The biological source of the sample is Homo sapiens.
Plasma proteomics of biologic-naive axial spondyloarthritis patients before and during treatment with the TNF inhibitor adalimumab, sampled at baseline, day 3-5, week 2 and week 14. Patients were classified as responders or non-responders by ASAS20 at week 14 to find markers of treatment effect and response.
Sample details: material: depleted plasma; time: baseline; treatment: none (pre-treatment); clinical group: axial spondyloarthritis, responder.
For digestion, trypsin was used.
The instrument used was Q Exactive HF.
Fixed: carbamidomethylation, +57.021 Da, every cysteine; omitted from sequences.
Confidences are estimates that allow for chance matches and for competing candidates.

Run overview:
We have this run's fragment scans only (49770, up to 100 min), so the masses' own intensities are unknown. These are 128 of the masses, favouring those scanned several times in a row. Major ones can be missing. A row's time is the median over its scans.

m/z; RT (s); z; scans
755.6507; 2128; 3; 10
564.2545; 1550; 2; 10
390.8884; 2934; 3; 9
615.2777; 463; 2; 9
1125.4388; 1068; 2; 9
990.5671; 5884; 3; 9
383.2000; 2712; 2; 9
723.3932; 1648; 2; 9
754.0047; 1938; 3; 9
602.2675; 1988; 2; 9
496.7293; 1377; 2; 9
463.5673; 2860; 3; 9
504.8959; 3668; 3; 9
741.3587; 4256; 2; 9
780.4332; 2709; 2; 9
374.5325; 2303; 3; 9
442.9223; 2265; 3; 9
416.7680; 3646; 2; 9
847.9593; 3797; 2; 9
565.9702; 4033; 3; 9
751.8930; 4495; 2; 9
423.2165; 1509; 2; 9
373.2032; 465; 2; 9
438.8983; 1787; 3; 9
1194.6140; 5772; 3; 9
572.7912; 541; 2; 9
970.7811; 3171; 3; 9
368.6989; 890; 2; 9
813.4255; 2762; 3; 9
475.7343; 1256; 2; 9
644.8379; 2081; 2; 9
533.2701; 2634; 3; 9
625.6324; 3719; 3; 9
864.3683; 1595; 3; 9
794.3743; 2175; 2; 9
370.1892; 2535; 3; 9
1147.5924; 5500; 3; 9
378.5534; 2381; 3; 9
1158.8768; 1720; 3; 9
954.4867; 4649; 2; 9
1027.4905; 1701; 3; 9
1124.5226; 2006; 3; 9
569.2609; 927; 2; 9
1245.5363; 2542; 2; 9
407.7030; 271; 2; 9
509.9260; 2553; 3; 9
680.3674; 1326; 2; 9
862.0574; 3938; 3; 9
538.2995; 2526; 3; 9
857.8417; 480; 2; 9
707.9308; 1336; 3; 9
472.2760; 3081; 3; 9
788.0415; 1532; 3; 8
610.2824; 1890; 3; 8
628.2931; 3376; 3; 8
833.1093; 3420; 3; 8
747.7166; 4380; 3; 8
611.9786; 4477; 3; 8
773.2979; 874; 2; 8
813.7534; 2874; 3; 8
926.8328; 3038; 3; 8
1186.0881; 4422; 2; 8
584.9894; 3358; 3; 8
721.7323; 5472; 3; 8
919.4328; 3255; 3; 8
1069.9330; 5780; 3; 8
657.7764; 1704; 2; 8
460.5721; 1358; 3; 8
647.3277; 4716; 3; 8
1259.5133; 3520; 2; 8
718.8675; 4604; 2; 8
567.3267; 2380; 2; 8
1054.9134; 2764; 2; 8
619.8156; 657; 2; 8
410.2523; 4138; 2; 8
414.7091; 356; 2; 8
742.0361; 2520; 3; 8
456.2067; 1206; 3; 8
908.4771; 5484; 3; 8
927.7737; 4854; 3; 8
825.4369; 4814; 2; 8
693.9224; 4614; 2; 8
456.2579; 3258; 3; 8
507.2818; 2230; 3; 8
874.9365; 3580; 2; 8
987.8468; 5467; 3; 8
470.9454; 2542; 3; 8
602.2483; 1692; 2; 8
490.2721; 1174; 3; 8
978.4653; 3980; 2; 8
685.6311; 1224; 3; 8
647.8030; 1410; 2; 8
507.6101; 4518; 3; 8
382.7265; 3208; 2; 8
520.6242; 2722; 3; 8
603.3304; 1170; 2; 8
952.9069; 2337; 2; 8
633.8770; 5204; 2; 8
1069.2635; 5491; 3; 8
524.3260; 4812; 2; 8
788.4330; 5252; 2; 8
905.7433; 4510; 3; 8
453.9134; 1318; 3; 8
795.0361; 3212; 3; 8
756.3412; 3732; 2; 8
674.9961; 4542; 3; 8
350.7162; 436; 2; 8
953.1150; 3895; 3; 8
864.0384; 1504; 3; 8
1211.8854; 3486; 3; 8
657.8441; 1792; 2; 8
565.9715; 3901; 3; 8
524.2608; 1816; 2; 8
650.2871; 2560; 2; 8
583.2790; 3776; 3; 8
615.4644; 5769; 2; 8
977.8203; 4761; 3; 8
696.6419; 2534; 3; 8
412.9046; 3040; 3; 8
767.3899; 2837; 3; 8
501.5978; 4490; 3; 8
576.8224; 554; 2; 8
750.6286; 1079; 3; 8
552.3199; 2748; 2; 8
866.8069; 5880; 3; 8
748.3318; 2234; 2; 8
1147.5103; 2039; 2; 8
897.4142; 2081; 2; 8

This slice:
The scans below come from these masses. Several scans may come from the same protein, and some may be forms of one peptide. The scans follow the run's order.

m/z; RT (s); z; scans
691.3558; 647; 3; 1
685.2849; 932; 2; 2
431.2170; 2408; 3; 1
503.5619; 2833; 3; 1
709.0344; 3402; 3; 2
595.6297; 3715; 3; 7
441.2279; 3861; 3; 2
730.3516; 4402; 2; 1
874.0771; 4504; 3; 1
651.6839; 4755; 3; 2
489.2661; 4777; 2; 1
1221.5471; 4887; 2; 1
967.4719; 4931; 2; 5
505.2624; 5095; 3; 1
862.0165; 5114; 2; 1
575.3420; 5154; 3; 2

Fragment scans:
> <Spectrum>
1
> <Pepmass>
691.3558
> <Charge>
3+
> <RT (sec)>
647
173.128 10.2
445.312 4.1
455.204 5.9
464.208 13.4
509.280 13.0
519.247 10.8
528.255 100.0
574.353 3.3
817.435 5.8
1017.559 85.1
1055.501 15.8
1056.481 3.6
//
Possible sequences:
1) RISFLYDCLAMAVETGLL: very low
Ion assignments: {"y10+": 1017.56, "b8+": 1055.50, "b8++": 528.26, "b8-H2O++": 519.25}

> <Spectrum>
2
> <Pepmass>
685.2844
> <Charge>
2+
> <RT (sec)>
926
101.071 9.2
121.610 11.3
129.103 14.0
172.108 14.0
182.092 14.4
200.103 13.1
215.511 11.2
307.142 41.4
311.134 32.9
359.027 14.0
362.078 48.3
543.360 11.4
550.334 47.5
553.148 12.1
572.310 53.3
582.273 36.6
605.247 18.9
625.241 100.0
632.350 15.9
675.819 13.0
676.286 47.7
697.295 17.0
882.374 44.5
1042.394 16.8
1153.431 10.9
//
Possible sequences:
1) QAQCGQDFQCK: very high
Ion assignments: {"y2+": 307.14, "y4+": 582.27, "y5+": 697.30, "y7+": 882.37, "y8+": 1042.39, "b2+": 200.10, "y1-H2O+": 129.10, "y9-NH3+": 1153.43, "b2-H2O+": 182.09, "b3-NH3+": 311.13, "a1+": 101.07, "a2+": 172.11}

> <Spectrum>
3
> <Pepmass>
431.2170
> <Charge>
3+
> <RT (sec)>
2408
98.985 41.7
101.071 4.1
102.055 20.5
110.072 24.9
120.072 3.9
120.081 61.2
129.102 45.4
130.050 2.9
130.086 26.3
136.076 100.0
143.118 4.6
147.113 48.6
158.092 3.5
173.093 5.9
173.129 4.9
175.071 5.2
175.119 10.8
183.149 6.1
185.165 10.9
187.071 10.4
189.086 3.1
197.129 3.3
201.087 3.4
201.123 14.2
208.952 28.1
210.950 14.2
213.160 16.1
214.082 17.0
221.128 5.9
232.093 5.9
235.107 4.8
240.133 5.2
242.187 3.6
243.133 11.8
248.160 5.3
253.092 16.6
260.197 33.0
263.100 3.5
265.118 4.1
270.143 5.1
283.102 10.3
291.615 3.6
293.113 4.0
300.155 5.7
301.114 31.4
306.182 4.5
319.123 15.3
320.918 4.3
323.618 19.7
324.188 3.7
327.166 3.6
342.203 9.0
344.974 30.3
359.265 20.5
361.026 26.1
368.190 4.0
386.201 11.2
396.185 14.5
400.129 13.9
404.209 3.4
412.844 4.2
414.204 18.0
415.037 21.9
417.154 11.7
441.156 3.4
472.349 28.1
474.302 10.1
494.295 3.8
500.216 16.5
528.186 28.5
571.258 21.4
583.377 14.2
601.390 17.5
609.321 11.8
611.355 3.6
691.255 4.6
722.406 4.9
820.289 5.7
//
Possible sequences:
1) N[Deamidated]HM[Oxidation]QYEIVIK: very high
Ion assignments: {"y1+": 147.11, "y2+": 260.20, "y3+": 359.27, "y4+": 472.35, "y5+": 601.39, "b2+": 253.09, "b3+": 400.13, "b4+": 528.19, "b5+": 691.26, "b6+": 820.29, "y1-H2O+": 129.10, "y1-NH3+": 130.09, "y2-H2O+": 242.19, "y5-H2O+": 583.38, "EIV internal": 342.20, "imm(Q)": 101.07, "imm(E)": 102.06, "imm(H)": 110.07, "imm(Y)": 136.08}

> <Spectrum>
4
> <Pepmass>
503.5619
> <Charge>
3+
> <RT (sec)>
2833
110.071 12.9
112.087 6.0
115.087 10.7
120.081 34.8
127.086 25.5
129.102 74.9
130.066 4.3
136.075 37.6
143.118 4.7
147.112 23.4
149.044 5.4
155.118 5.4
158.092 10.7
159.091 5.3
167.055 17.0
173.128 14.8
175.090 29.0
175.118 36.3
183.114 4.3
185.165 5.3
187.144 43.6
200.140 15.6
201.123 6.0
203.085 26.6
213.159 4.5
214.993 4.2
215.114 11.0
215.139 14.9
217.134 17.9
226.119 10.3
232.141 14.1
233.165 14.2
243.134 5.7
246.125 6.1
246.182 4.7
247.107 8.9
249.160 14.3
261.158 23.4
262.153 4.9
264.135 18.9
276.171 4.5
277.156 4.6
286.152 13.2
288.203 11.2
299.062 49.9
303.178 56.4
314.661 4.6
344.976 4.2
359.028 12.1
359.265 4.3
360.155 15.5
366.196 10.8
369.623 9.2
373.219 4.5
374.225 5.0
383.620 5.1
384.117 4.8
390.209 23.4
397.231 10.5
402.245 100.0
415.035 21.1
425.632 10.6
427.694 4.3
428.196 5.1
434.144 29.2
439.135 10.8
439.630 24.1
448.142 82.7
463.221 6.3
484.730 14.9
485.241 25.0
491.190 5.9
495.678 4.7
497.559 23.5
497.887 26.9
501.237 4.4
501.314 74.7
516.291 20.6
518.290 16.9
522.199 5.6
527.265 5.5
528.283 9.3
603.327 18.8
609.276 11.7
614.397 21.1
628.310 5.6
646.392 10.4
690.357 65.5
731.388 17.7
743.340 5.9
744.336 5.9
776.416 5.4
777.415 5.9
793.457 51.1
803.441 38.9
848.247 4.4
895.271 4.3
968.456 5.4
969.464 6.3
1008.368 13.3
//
Possible sequences:
1) QYYEGSEIVVAGR, carrying a calcium ion in place of two protons (+37.947 Da) at an undetermined site: high
Ion assignments: {"y1+": 175.12, "y2+": 232.14, "y3+": 303.18, "y4+": 402.25, "y5+": 501.31, "y6+": 614.40, "y9++": 463.22, "y11++": 609.28, "b7+": 895.27, "b8+": 1008.37, "y1-NH3+": 158.09, "y2-NH3+": 215.11, "y3-NH3+": 286.15, "a2+": 264.14, "p-H2O+++": 497.56, "p-NH3+++": 497.89, "imm(R-NH3)": 112.09, "imm(Y)": 136.08}

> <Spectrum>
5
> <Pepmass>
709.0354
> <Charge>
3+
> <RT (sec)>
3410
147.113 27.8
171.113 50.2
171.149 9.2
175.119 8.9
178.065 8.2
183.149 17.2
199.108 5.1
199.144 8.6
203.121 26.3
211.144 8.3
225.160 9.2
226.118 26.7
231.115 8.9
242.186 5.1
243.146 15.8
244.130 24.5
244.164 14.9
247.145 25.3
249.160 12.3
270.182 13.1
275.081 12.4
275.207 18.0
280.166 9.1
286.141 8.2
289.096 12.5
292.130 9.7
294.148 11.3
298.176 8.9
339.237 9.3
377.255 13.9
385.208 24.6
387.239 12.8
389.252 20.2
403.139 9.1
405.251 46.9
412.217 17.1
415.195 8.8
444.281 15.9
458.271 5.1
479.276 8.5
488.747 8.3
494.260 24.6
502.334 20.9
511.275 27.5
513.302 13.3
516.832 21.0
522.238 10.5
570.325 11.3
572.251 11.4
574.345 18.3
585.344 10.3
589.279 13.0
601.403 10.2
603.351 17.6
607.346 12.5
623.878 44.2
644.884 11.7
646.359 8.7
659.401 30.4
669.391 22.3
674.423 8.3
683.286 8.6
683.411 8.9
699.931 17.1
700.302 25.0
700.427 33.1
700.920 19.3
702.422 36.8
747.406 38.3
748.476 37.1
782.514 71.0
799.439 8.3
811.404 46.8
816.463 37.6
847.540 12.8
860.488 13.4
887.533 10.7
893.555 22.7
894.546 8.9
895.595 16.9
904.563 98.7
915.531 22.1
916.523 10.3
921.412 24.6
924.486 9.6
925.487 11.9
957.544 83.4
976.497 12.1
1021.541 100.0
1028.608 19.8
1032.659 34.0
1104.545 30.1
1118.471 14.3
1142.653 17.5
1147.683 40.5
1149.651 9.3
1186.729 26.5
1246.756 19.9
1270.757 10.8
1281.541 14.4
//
Possible sequences:
1) KIYPTVNCQPLGM[Oxidation]ISLM[Oxidation]K: very high
Ion assignments: {"y1+": 147.11, "y2+": 294.15, "y4+": 494.26, "y5+": 607.35, "y7+": 811.40, "y8+": 924.49, "y9+": 1021.54, "y9++": 511.28, "b2+": 242.19, "b3+": 405.25, "b5+": 603.35, "b6+": 702.42, "b7+": 816.46, "b8+": 976.50, "b8++": 488.75, "b9+": 1104.55, "y7-CH4SO+": 747.41, "y8-CH4SO+": 860.49, "y9-CH4SO+": 957.54, "y9-CH4SO++": 479.28, "b2-NH3+": 225.16, "b3-H2O+": 387.24, "b4-NH3++": 243.15, "b5-H2O+": 585.34, "b7-NH3+": 799.44, "a3+": 377.26, "a6+": 674.42, "PTV-H2O internal": 280.17, "PTV internal": 298.18, "NCQ internal": 403.14, "PTVN internal": 412.22, "PTVNC internal": 572.25}

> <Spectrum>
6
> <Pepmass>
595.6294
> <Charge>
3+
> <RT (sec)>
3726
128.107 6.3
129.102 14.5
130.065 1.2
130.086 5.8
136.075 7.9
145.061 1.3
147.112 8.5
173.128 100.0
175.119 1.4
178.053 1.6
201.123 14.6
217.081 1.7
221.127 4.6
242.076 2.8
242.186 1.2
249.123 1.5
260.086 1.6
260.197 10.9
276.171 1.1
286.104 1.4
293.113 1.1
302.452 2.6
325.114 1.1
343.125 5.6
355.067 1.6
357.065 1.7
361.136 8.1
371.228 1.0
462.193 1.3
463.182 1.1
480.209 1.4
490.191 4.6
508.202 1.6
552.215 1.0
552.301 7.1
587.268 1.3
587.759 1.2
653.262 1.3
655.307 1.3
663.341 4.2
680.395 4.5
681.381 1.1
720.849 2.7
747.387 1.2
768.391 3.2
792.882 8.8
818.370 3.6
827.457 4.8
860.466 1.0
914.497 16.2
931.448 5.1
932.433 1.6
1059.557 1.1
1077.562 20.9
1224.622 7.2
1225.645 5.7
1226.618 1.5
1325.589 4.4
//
Possible sequences:
1) TVGSDTFYSFKYEIK: very high
Ion assignments: {"y1+": 147.11, "y2+": 260.20, "y4+": 552.30, "y5+": 680.40, "y6+": 827.46, "y7+": 914.50, "y8+": 1077.56, "y9+": 1224.62, "y10++": 663.34, "y11++": 720.85, "y13++": 792.88, "b2+": 201.12, "y1-H2O+": 129.10, "y1-NH3+": 130.09, "y2-H2O+": 242.19, "y3-H2O+": 371.23, "y8-H2O+": 1059.56, "a2+": 173.13, "GS internal": 145.06, "DT internal": 217.08, "TF-CO internal": 221.13, "GSD-H2O internal": 242.08, "TF internal": 249.12, "GSD internal": 260.09, "FK internal": 276.17, "YE internal": 293.11, "GSDT internal": 361.14, "imm(Y)": 136.08}

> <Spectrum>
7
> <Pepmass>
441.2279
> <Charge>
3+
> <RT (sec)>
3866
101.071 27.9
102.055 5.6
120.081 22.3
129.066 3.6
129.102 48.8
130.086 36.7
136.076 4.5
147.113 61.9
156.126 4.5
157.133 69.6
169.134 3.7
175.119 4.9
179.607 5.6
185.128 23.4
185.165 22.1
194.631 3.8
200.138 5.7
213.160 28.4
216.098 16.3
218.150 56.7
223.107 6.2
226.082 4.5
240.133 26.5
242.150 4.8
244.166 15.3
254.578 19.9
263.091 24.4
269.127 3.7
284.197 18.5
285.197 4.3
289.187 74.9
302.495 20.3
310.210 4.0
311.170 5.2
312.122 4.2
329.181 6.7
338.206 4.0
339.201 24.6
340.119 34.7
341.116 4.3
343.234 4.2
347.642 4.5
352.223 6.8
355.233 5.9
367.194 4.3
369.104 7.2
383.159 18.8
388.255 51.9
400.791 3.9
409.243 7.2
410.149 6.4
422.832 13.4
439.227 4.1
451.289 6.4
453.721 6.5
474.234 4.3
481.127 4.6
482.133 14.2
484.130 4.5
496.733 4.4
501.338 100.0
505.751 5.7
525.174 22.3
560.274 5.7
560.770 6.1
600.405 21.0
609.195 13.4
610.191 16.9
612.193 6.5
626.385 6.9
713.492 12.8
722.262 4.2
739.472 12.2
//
Possible sequences:
1) ALQDQLVLVAAK plus an iron(III) ion in place of three protons (+52.911 Da), site not determined: high
Ion assignments: {"y1+": 147.11, "y2+": 218.15, "y3+": 289.19, "y4+": 388.26, "y4++": 194.63, "y5+": 501.34, "y6+": 600.41, "y7+": 713.49, "b2+": 185.13, "b4+": 481.13, "b6+": 722.26, "y1-H2O+": 129.10, "y1-NH3+": 130.09, "y2-H2O+": 200.14, "y9-NH3++": 496.73, "y10-H2O++": 560.27, "a2+": 157.13, "LV-CO internal": 185.17, "LV internal": 213.16, "LQ internal": 242.15, "LVA internal": 284.20, "LVAA internal": 355.23, "imm(Q)": 101.07, "y10-H2O++ 13C": 560.77}

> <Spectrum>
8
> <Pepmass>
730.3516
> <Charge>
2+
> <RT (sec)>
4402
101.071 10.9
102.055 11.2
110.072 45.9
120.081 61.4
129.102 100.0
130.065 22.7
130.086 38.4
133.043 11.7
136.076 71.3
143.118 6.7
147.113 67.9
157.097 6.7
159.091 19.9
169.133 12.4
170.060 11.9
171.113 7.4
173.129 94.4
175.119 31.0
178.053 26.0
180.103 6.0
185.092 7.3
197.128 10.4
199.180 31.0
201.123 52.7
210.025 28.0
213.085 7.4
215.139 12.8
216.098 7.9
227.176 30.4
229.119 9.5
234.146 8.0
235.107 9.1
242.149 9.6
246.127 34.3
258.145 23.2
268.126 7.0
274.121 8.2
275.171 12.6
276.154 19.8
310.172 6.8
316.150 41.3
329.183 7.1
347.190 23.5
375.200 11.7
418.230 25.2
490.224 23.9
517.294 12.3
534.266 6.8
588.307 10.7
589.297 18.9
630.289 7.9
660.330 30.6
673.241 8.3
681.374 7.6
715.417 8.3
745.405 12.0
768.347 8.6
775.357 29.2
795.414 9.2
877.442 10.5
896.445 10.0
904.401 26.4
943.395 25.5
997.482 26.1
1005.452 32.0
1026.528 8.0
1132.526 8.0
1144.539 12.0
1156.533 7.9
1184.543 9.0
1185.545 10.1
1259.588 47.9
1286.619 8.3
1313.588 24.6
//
Possible sequences:
1) SLDFTELDVAAEK, carrying a sodium ion in place of a proton (+21.982 Da) at an undetermined site: high
Ion assignments: {"y1+": 147.11, "y2+": 276.15, "y3+": 347.19, "y4+": 418.23, "y5+": 517.29, "y7+": 745.41, "y8+": 896.45, "y9+": 997.48, "y10+": 1144.54, "y11+": 1259.59, "y11++": 630.29, "b2+": 201.12, "b3+": 316.15, "b8+": 943.40, "b11+": 1184.54, "b12+": 1313.59, "y1-H2O+": 129.10, "y1-NH3+": 130.09, "y2-H2O+": 258.15, "y3-H2O+": 329.18, "a2+": 173.13, "VA-CO internal": 143.12, "VA internal": 171.11, "LD internal": 229.12, "VAA internal": 242.15, "imm(E)": 102.06, "imm(F)": 120.08, "b11+ 13C": 1185.55}

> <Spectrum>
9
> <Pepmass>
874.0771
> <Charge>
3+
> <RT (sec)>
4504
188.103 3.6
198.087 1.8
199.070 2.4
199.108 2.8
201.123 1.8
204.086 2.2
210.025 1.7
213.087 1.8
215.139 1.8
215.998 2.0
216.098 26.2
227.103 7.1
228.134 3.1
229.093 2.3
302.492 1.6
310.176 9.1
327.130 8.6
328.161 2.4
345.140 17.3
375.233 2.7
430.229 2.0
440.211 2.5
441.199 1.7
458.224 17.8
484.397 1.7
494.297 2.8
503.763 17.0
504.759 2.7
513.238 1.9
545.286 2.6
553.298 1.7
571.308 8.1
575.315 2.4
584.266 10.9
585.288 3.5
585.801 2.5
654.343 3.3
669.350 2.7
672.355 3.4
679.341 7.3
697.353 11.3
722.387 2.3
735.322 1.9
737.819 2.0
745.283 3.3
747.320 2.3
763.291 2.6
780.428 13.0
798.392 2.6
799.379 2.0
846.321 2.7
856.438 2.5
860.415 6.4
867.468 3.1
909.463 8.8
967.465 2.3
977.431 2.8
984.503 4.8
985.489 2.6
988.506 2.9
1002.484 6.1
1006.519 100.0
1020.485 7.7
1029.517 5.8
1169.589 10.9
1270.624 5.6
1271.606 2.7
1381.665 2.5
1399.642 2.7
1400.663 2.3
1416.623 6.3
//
Possible sequences: no peptide assigned

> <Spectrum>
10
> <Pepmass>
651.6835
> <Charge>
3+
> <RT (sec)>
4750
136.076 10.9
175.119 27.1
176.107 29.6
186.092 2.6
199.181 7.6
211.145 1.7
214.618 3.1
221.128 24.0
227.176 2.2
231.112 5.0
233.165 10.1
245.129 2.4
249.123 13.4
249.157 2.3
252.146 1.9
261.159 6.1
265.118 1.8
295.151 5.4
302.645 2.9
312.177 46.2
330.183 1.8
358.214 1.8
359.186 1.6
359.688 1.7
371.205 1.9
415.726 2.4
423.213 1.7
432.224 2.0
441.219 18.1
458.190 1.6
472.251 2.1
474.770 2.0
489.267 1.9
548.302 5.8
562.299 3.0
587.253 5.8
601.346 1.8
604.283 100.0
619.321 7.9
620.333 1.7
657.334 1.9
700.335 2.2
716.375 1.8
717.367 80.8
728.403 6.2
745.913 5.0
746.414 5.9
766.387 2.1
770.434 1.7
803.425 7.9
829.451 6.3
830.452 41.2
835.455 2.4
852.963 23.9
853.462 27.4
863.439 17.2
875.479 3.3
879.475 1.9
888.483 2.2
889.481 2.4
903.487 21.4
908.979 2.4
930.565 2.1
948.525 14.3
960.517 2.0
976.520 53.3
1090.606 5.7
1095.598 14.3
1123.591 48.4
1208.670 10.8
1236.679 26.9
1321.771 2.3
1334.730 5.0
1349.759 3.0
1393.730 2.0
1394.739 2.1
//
Possible sequences:
1) FTVDRPFLFLIYEHR: very high
Ion assignments: {"y1+": 175.12, "y2+": 312.18, "y3+": 441.22, "y4+": 604.28, "y4++": 302.65, "y5+": 717.37, "y5++": 359.19, "y6+": 830.45, "y6++": 415.73, "y7++": 489.27, "y8+": 1090.61, "y10+": 1334.73, "y11++": 745.91, "y12++": 803.43, "y13++": 852.96, "y14++": 903.49, "b2+": 249.12, "b5+": 619.32, "b6+": 716.38, "b7+": 863.44, "b7++": 432.22, "b8+": 976.52, "b9+": 1123.59, "b9++": 562.30, "b10+": 1236.68, "b11+": 1349.76, "y2-NH3+": 295.15, "y3-H2O+": 423.21, "y4-NH3+": 587.25, "y5-NH3+": 700.34, "b2-H2O+": 231.11, "b3-H2O+": 330.18, "a2+": 221.13, "a8+": 948.53, "a9+": 1095.60, "a11+": 1321.77, "LI-CO internal": 199.18, "LI internal": 227.18, "FL-CO internal": 233.17, "PF internal": 245.13, "FL internal": 261.16, "PFL internal": 358.21, "VDR internal": 371.21, "TVDR internal": 472.25, "imm(Y)": 136.08, "y11++ 13C": 746.41, "y13++ 13C": 853.46}

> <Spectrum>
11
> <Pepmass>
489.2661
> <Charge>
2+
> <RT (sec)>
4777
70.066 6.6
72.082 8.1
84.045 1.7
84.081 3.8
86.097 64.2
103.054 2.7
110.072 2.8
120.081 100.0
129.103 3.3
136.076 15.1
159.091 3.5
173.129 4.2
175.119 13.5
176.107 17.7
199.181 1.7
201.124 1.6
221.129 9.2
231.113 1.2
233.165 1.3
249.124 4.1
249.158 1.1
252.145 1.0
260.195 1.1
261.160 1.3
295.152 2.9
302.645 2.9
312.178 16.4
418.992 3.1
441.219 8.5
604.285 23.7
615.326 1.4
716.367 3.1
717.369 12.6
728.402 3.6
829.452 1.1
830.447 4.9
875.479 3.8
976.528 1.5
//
Compared with scan 10, this peptide measures about 975.51 Da lighter. Shared peaks include that scan's y1+, y2+, y3+, y4+, y4++, y5+ and y6+.
Possible sequences:
1) FLIYEHR: very high
Ion assignments: {"y1+": 175.12, "y2+": 312.18, "y3+": 441.22, "y4+": 604.29, "y4++": 302.65, "y5+": 717.37, "y6+": 830.45, "b2+": 261.16, "y2-NH3+": 295.15, "a2+": 233.17, "imm(E-H2O)": 84.05, "imm(L/I)": 86.10, "imm(H)": 110.07, "imm(F)": 120.08, "imm(Y)": 136.08}

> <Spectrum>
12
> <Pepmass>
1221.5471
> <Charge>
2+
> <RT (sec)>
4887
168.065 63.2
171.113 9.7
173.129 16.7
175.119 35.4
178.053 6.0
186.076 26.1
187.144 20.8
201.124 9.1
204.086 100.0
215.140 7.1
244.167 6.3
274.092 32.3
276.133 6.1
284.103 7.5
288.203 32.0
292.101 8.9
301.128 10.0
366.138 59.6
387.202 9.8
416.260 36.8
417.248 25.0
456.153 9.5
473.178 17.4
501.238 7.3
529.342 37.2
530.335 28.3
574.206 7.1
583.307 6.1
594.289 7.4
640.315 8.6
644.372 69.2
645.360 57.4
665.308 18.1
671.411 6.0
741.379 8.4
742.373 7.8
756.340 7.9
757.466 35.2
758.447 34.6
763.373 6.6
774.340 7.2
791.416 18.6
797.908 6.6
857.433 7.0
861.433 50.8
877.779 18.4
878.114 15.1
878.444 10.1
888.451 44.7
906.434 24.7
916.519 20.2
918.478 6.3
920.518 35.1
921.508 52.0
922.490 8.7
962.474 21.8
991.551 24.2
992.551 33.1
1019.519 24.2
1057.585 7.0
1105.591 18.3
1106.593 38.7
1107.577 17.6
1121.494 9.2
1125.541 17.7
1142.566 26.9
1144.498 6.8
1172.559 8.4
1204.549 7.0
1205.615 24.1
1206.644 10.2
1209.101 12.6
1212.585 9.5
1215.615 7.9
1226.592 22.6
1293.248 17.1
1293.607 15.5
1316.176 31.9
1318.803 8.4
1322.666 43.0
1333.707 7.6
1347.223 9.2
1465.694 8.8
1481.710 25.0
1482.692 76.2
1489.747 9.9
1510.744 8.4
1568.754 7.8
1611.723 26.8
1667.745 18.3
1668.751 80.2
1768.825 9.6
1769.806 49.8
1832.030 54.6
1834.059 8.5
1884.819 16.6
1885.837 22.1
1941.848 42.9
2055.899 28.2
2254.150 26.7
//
Possible sequences:
1) SLWNGDTGECTDN[Deamidated]AYIDIQLR: high
2) SLWNGDTGECTDNAYIDIQ[Deamidated]LR: very low
Ion assignments under the best match: {"y1+": 175.12, "y2+": 288.20, "y3+": 416.26, "y4+": 529.34, "y5+": 644.37, "y6+": 757.47, "y7+": 920.52, "y8+": 991.55, "y9+": 1106.59, "y11+": 1322.67, "y12+": 1482.69, "y13+": 1611.72, "y14+": 1668.75, "y15+": 1769.81, "y16+": 1884.82, "y17+": 1941.85, "y18+": 2055.90, "y19++": 1121.49, "b2+": 201.12, "b3+": 387.20, "b4+": 501.24, "b7+": 774.34, "b7-H2O+": 756.34, "a2+": 173.13, "WNGD internal": 473.18, "y16+ 13C": 1885.84}

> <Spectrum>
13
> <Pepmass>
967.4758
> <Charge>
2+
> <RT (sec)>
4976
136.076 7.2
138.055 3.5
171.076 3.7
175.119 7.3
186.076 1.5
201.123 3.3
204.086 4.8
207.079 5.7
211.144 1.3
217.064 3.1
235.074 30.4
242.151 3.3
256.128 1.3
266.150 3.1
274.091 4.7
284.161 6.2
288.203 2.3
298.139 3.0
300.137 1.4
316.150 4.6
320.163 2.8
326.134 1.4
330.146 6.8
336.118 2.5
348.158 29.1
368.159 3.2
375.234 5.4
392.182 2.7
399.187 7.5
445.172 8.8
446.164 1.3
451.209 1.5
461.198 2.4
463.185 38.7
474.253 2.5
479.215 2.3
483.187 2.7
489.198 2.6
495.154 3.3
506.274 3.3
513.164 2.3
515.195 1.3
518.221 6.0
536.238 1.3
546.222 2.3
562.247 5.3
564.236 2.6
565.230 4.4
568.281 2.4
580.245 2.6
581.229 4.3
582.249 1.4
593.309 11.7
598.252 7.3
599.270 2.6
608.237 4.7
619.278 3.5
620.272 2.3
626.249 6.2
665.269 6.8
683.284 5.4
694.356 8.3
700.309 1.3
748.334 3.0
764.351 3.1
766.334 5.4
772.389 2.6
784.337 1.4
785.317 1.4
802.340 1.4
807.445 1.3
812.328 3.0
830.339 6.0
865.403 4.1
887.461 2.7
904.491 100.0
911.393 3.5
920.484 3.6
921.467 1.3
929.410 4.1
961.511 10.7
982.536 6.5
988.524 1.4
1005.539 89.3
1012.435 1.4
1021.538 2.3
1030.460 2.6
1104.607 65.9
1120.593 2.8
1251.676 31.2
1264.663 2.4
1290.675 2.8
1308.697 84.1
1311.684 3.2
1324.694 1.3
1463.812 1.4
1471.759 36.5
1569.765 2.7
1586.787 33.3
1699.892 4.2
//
Possible sequences:
1) M[Oxidation]SLDYGFVTPLTSMSIR: very high
Ion assignments: {"y1+": 175.12, "y2+": 288.20, "y3+": 375.23, "y4+": 506.27, "y5+": 593.31, "y6+": 694.36, "y7+": 807.45, "y8+": 904.49, "y9+": 1005.54, "y10+": 1104.61, "y11+": 1251.68, "y12+": 1308.70, "y13+": 1471.76, "y14+": 1586.79, "b2+": 235.07, "b3+": 348.16, "b4+": 463.19, "b5+": 626.25, "b7+": 830.34, "b8+": 929.41, "b9+": 1030.46, "y8-NH3+": 887.46, "y12-H2O+": 1290.68, "y14-NH3+": 1569.77, "b2-CH4SO+": 171.08, "b2-H2O+": 217.06, "b3-CH4SO+": 284.16, "b3-H2O+": 330.15, "b4-CH4SO+": 399.19, "b4-H2O+": 445.17, "b5-CH4SO+": 562.25, "b5-H2O+": 608.24, "b7-H2O+": 812.33, "b8-CH4SO+": 865.40, "b8-H2O+": 911.39, "b9-H2O+": 1012.44, "a2+": 207.08, "a3+": 320.16, "a5+": 598.25, "a7+": 802.34, "SL internal": 201.12, "PL internal": 211.14, "SLD-H2O internal": 298.14, "SLD internal": 316.15, "DYG internal": 336.12, "YGF internal": 368.16, "LDY internal": 392.18, "SLDY internal": 479.22, "DYGF internal": 483.19, "imm(Y)": 136.08}

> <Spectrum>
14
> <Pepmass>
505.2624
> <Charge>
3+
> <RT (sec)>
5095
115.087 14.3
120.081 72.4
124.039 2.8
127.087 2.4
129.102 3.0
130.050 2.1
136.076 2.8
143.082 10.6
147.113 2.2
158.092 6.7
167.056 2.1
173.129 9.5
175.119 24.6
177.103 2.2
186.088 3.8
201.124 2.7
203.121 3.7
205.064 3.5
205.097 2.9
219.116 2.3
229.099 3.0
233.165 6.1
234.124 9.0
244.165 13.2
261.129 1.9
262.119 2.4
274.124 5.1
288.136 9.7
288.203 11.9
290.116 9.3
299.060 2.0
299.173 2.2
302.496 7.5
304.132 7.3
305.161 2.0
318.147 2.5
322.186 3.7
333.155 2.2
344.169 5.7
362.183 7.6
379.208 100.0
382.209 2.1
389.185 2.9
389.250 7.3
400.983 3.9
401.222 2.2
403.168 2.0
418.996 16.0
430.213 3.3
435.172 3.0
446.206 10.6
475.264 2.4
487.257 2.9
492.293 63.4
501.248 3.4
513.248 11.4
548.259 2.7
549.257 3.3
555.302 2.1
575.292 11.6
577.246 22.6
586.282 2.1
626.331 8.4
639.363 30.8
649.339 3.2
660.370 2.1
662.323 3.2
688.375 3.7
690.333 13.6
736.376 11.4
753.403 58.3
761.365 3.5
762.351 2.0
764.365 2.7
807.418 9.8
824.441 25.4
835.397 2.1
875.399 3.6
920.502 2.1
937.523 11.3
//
Possible sequences:
1) AAM[Oxidation]VGMLANFLGFR: high
Ion assignments: {"y1+": 175.12, "y2+": 322.19, "y3+": 379.21, "y4+": 492.29, "y5+": 639.36, "y6+": 753.40, "y7+": 824.44, "y8+": 937.52, "b2+": 143.08, "b3+": 290.12, "b4+": 389.19, "b5+": 446.21, "b6+": 577.25, "b7+": 690.33, "b8+": 761.37, "y1-NH3+": 158.09, "y2-NH3+": 305.16, "y3-NH3+": 362.18, "y4-NH3+": 475.26, "y6-NH3+": 736.38, "y7-NH3+": 807.42, "y8-NH3+": 920.50, "b5-CH4SO+": 382.21, "b6-CH4SO+": 513.25, "b7-CH4SO+": 626.33, "a2+": 115.09, "a3+": 262.12, "GF-CO internal": 177.10, "AN internal": 186.09, "GF internal": 205.10, "VGM internal": 288.14, "LAN internal": 299.17, "M[Oxidation]VG internal": 304.13, "AM[Oxidation]V internal": 318.15, "ANF internal": 333.16, "VGML internal": 401.22, "MLAN internal": 430.21, "M[Oxidation]VGM internal": 435.17, "imm(F)": 120.08}

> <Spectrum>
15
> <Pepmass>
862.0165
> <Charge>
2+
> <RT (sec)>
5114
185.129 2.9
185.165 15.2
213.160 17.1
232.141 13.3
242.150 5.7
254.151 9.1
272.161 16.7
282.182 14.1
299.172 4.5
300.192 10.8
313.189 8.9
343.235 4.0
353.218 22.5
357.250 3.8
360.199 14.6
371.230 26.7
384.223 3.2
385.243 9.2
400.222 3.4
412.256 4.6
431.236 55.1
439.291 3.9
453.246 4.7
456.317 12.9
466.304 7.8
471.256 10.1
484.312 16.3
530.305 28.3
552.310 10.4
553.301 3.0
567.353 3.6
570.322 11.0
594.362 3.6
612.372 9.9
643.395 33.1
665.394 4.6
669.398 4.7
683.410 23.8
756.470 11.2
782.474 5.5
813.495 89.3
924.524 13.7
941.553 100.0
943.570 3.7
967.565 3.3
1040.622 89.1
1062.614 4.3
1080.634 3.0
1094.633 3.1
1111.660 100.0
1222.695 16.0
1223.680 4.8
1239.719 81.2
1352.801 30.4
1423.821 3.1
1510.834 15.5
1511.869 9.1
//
Possible sequences:
1) VLSALQAVQGLLVAQGR: very high
Ion assignments: {"y2+": 232.14, "y3+": 360.20, "y4+": 431.24, "y5+": 530.31, "y6+": 643.40, "y7+": 756.47, "y8+": 813.50, "y9+": 941.55, "y10+": 1040.62, "y11+": 1111.66, "y12+": 1239.72, "y13+": 1352.80, "b2+": 213.16, "b3+": 300.19, "b4+": 371.23, "b5+": 484.31, "b6+": 612.37, "b7+": 683.41, "b8+": 782.47, "b10+": 967.57, "b11+": 1080.63, "y9-NH3+": 924.52, "y11-NH3+": 1094.63, "y12-NH3+": 1222.70, "b3-H2O+": 282.18, "b4-H2O+": 353.22, "b5-H2O+": 466.30, "b6-H2O+": 594.36, "b7-H2O+": 665.39, "a2+": 185.17, "a4+": 343.24, "a5+": 456.32, "AL internal": 185.13, "LQ internal": 242.15, "LSA-H2O internal": 254.15, "LSA internal": 272.16, "QAV internal": 299.17, "ALQ internal": 313.19, "ALQA internal": 384.22, "LSAL internal": 385.24, "SALQ internal": 400.22, "LQAV internal": 412.26}

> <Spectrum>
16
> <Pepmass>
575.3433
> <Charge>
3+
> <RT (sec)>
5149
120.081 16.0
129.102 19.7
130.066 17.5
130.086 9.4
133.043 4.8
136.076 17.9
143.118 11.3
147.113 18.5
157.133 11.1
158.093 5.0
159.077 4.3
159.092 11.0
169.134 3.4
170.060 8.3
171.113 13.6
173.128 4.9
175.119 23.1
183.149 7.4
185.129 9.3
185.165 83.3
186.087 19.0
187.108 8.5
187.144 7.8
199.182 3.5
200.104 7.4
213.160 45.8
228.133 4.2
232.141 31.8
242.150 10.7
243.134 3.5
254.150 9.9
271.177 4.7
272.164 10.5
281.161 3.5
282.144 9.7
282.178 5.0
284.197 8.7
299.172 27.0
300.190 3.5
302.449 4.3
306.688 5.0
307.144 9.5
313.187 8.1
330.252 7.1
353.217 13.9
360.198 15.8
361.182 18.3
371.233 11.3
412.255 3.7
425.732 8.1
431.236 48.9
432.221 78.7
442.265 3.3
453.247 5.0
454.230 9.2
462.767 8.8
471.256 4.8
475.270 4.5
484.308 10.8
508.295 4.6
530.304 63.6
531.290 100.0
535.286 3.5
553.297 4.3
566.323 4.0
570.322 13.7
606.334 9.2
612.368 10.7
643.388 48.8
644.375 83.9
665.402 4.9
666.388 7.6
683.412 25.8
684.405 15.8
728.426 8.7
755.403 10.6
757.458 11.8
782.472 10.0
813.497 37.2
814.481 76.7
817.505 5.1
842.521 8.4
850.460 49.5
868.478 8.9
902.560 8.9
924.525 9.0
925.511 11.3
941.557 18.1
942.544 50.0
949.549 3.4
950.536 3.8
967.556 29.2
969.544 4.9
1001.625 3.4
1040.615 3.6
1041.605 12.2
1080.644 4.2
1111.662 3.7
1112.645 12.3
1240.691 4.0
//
Relative to scan 15, the neutral mass is about 0.99 Da heavier. Recurring here: scan 15's b4+, b5+, b6+, b7+, b8+, b10+, b11+ and y2+. Shifted by that mass: scan 15's y3+ to 361.18, y4+ to 432.22, y5+ to 531.29, y6+ to 644.38, y7+ to 757.46.
Possible sequences:
1) VLSALQAVQGLLVAQ[Deamidated]GR: high
Ion assignments: {"y1+": 175.12, "y2+": 232.14, "y3+": 361.18, "y4+": 432.22, "y5+": 531.29, "y6+": 644.38, "y7+": 757.46, "y8+": 814.48, "y9+": 942.54, "y10+": 1041.61, "y11+": 1112.65, "y12+": 1240.69, "b2+": 213.16, "b3+": 300.19, "b4+": 371.23, "b5+": 484.31, "b6+": 612.37, "b7+": 683.41, "b8+": 782.47, "b10+": 967.56, "b11+": 1080.64, "y1-NH3+": 158.09, "y9-NH3+": 925.51, "b3-H2O+": 282.18, "b4-H2O+": 353.22, "b7-H2O+": 665.40, "b7-NH3+": 666.39, "b10-H2O+": 949.55, "b10-NH3+": 950.54, "a2+": 185.17, "AV-CO internal": 143.12, "AL-CO internal": 157.13, "SA internal": 159.08, "AV internal": 171.11, "AL internal": 185.13, "QG internal": 186.09, "QA internal": 200.10, "VQ internal": 228.13, "LQ internal": 242.15, "GLL internal": 284.20, "QAV internal": 299.17, "ALQ internal": 313.19, "LQAV internal": 412.26}

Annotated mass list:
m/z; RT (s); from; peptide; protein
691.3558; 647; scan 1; RISFLYDCLAMAVETGLL (only a guess); MED23, if the peptide is right
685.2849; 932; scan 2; QAQCGQDFQCK; C8A
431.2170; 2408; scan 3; N[Deamidated]HM[Oxidation]QYEIVIK; ITIH1
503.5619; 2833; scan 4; QYYEGSEIVVAGR plus a calcium ion in place of two protons (+37.947 Da), site not determined; ITIH1
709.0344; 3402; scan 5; KIYPTVNCQPLGM[Oxidation]ISLM[Oxidation]K; KNG1
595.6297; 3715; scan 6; TVGSDTFYSFKYEIK; KNG1
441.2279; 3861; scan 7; ALQDQLVLVAAK with an iron(III) ion in place of three protons (+52.911 Da); the site is not settled; AGT
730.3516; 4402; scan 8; SLDFTELDVAAEK with a sodium ion in place of a proton (+21.982 Da); the site is not settled; AGT
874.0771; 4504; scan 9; unknown; -
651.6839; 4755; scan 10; FTVDRPFLFLIYEHR; SERPIND1
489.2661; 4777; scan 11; FLIYEHR; SERPIND1
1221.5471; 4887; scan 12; SLWNGDTGECTDN[Deamidated]AYIDIQLR (site uncertain); KNG1
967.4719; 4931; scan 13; M[Oxidation]SLDYGFVTPLTSMSIR; ITIH1
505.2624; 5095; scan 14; AAM[Oxidation]VGMLANFLGFR; AGT
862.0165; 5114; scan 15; VLSALQAVQGLLVAQGR; AGT
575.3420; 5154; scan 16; VLSALQAVQGLLVAQ[Deamidated]GR; AGT

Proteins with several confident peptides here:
- Scans 3, 4 and 13: 3 peptides of Inter-alpha-trypsin inhibitor heavy chain H1 (ITIH1, P19827). These scans cover residues 171-180, 502-514 and 596-612 of its 911 residues.
- Scans 5, 6 and 12: 3 peptides of Kininogen-1 (KNG1, P01042). These scans cover residues 65-79, 220-240 and 363-380 of its 644 residues.
- Scans 7, 8, 14, 15 and 16: 4 peptides of Angiotensinogen (AGT, P01019). These scans cover residues 74-85, 94-107, 171-187 and 229-241 of its 476 residues.
- Scans 10 and 11: 2 peptides of Heparin cofactor 2 (SERPIND1, P05546). These scans cover residues 469-483 of its 499 residues.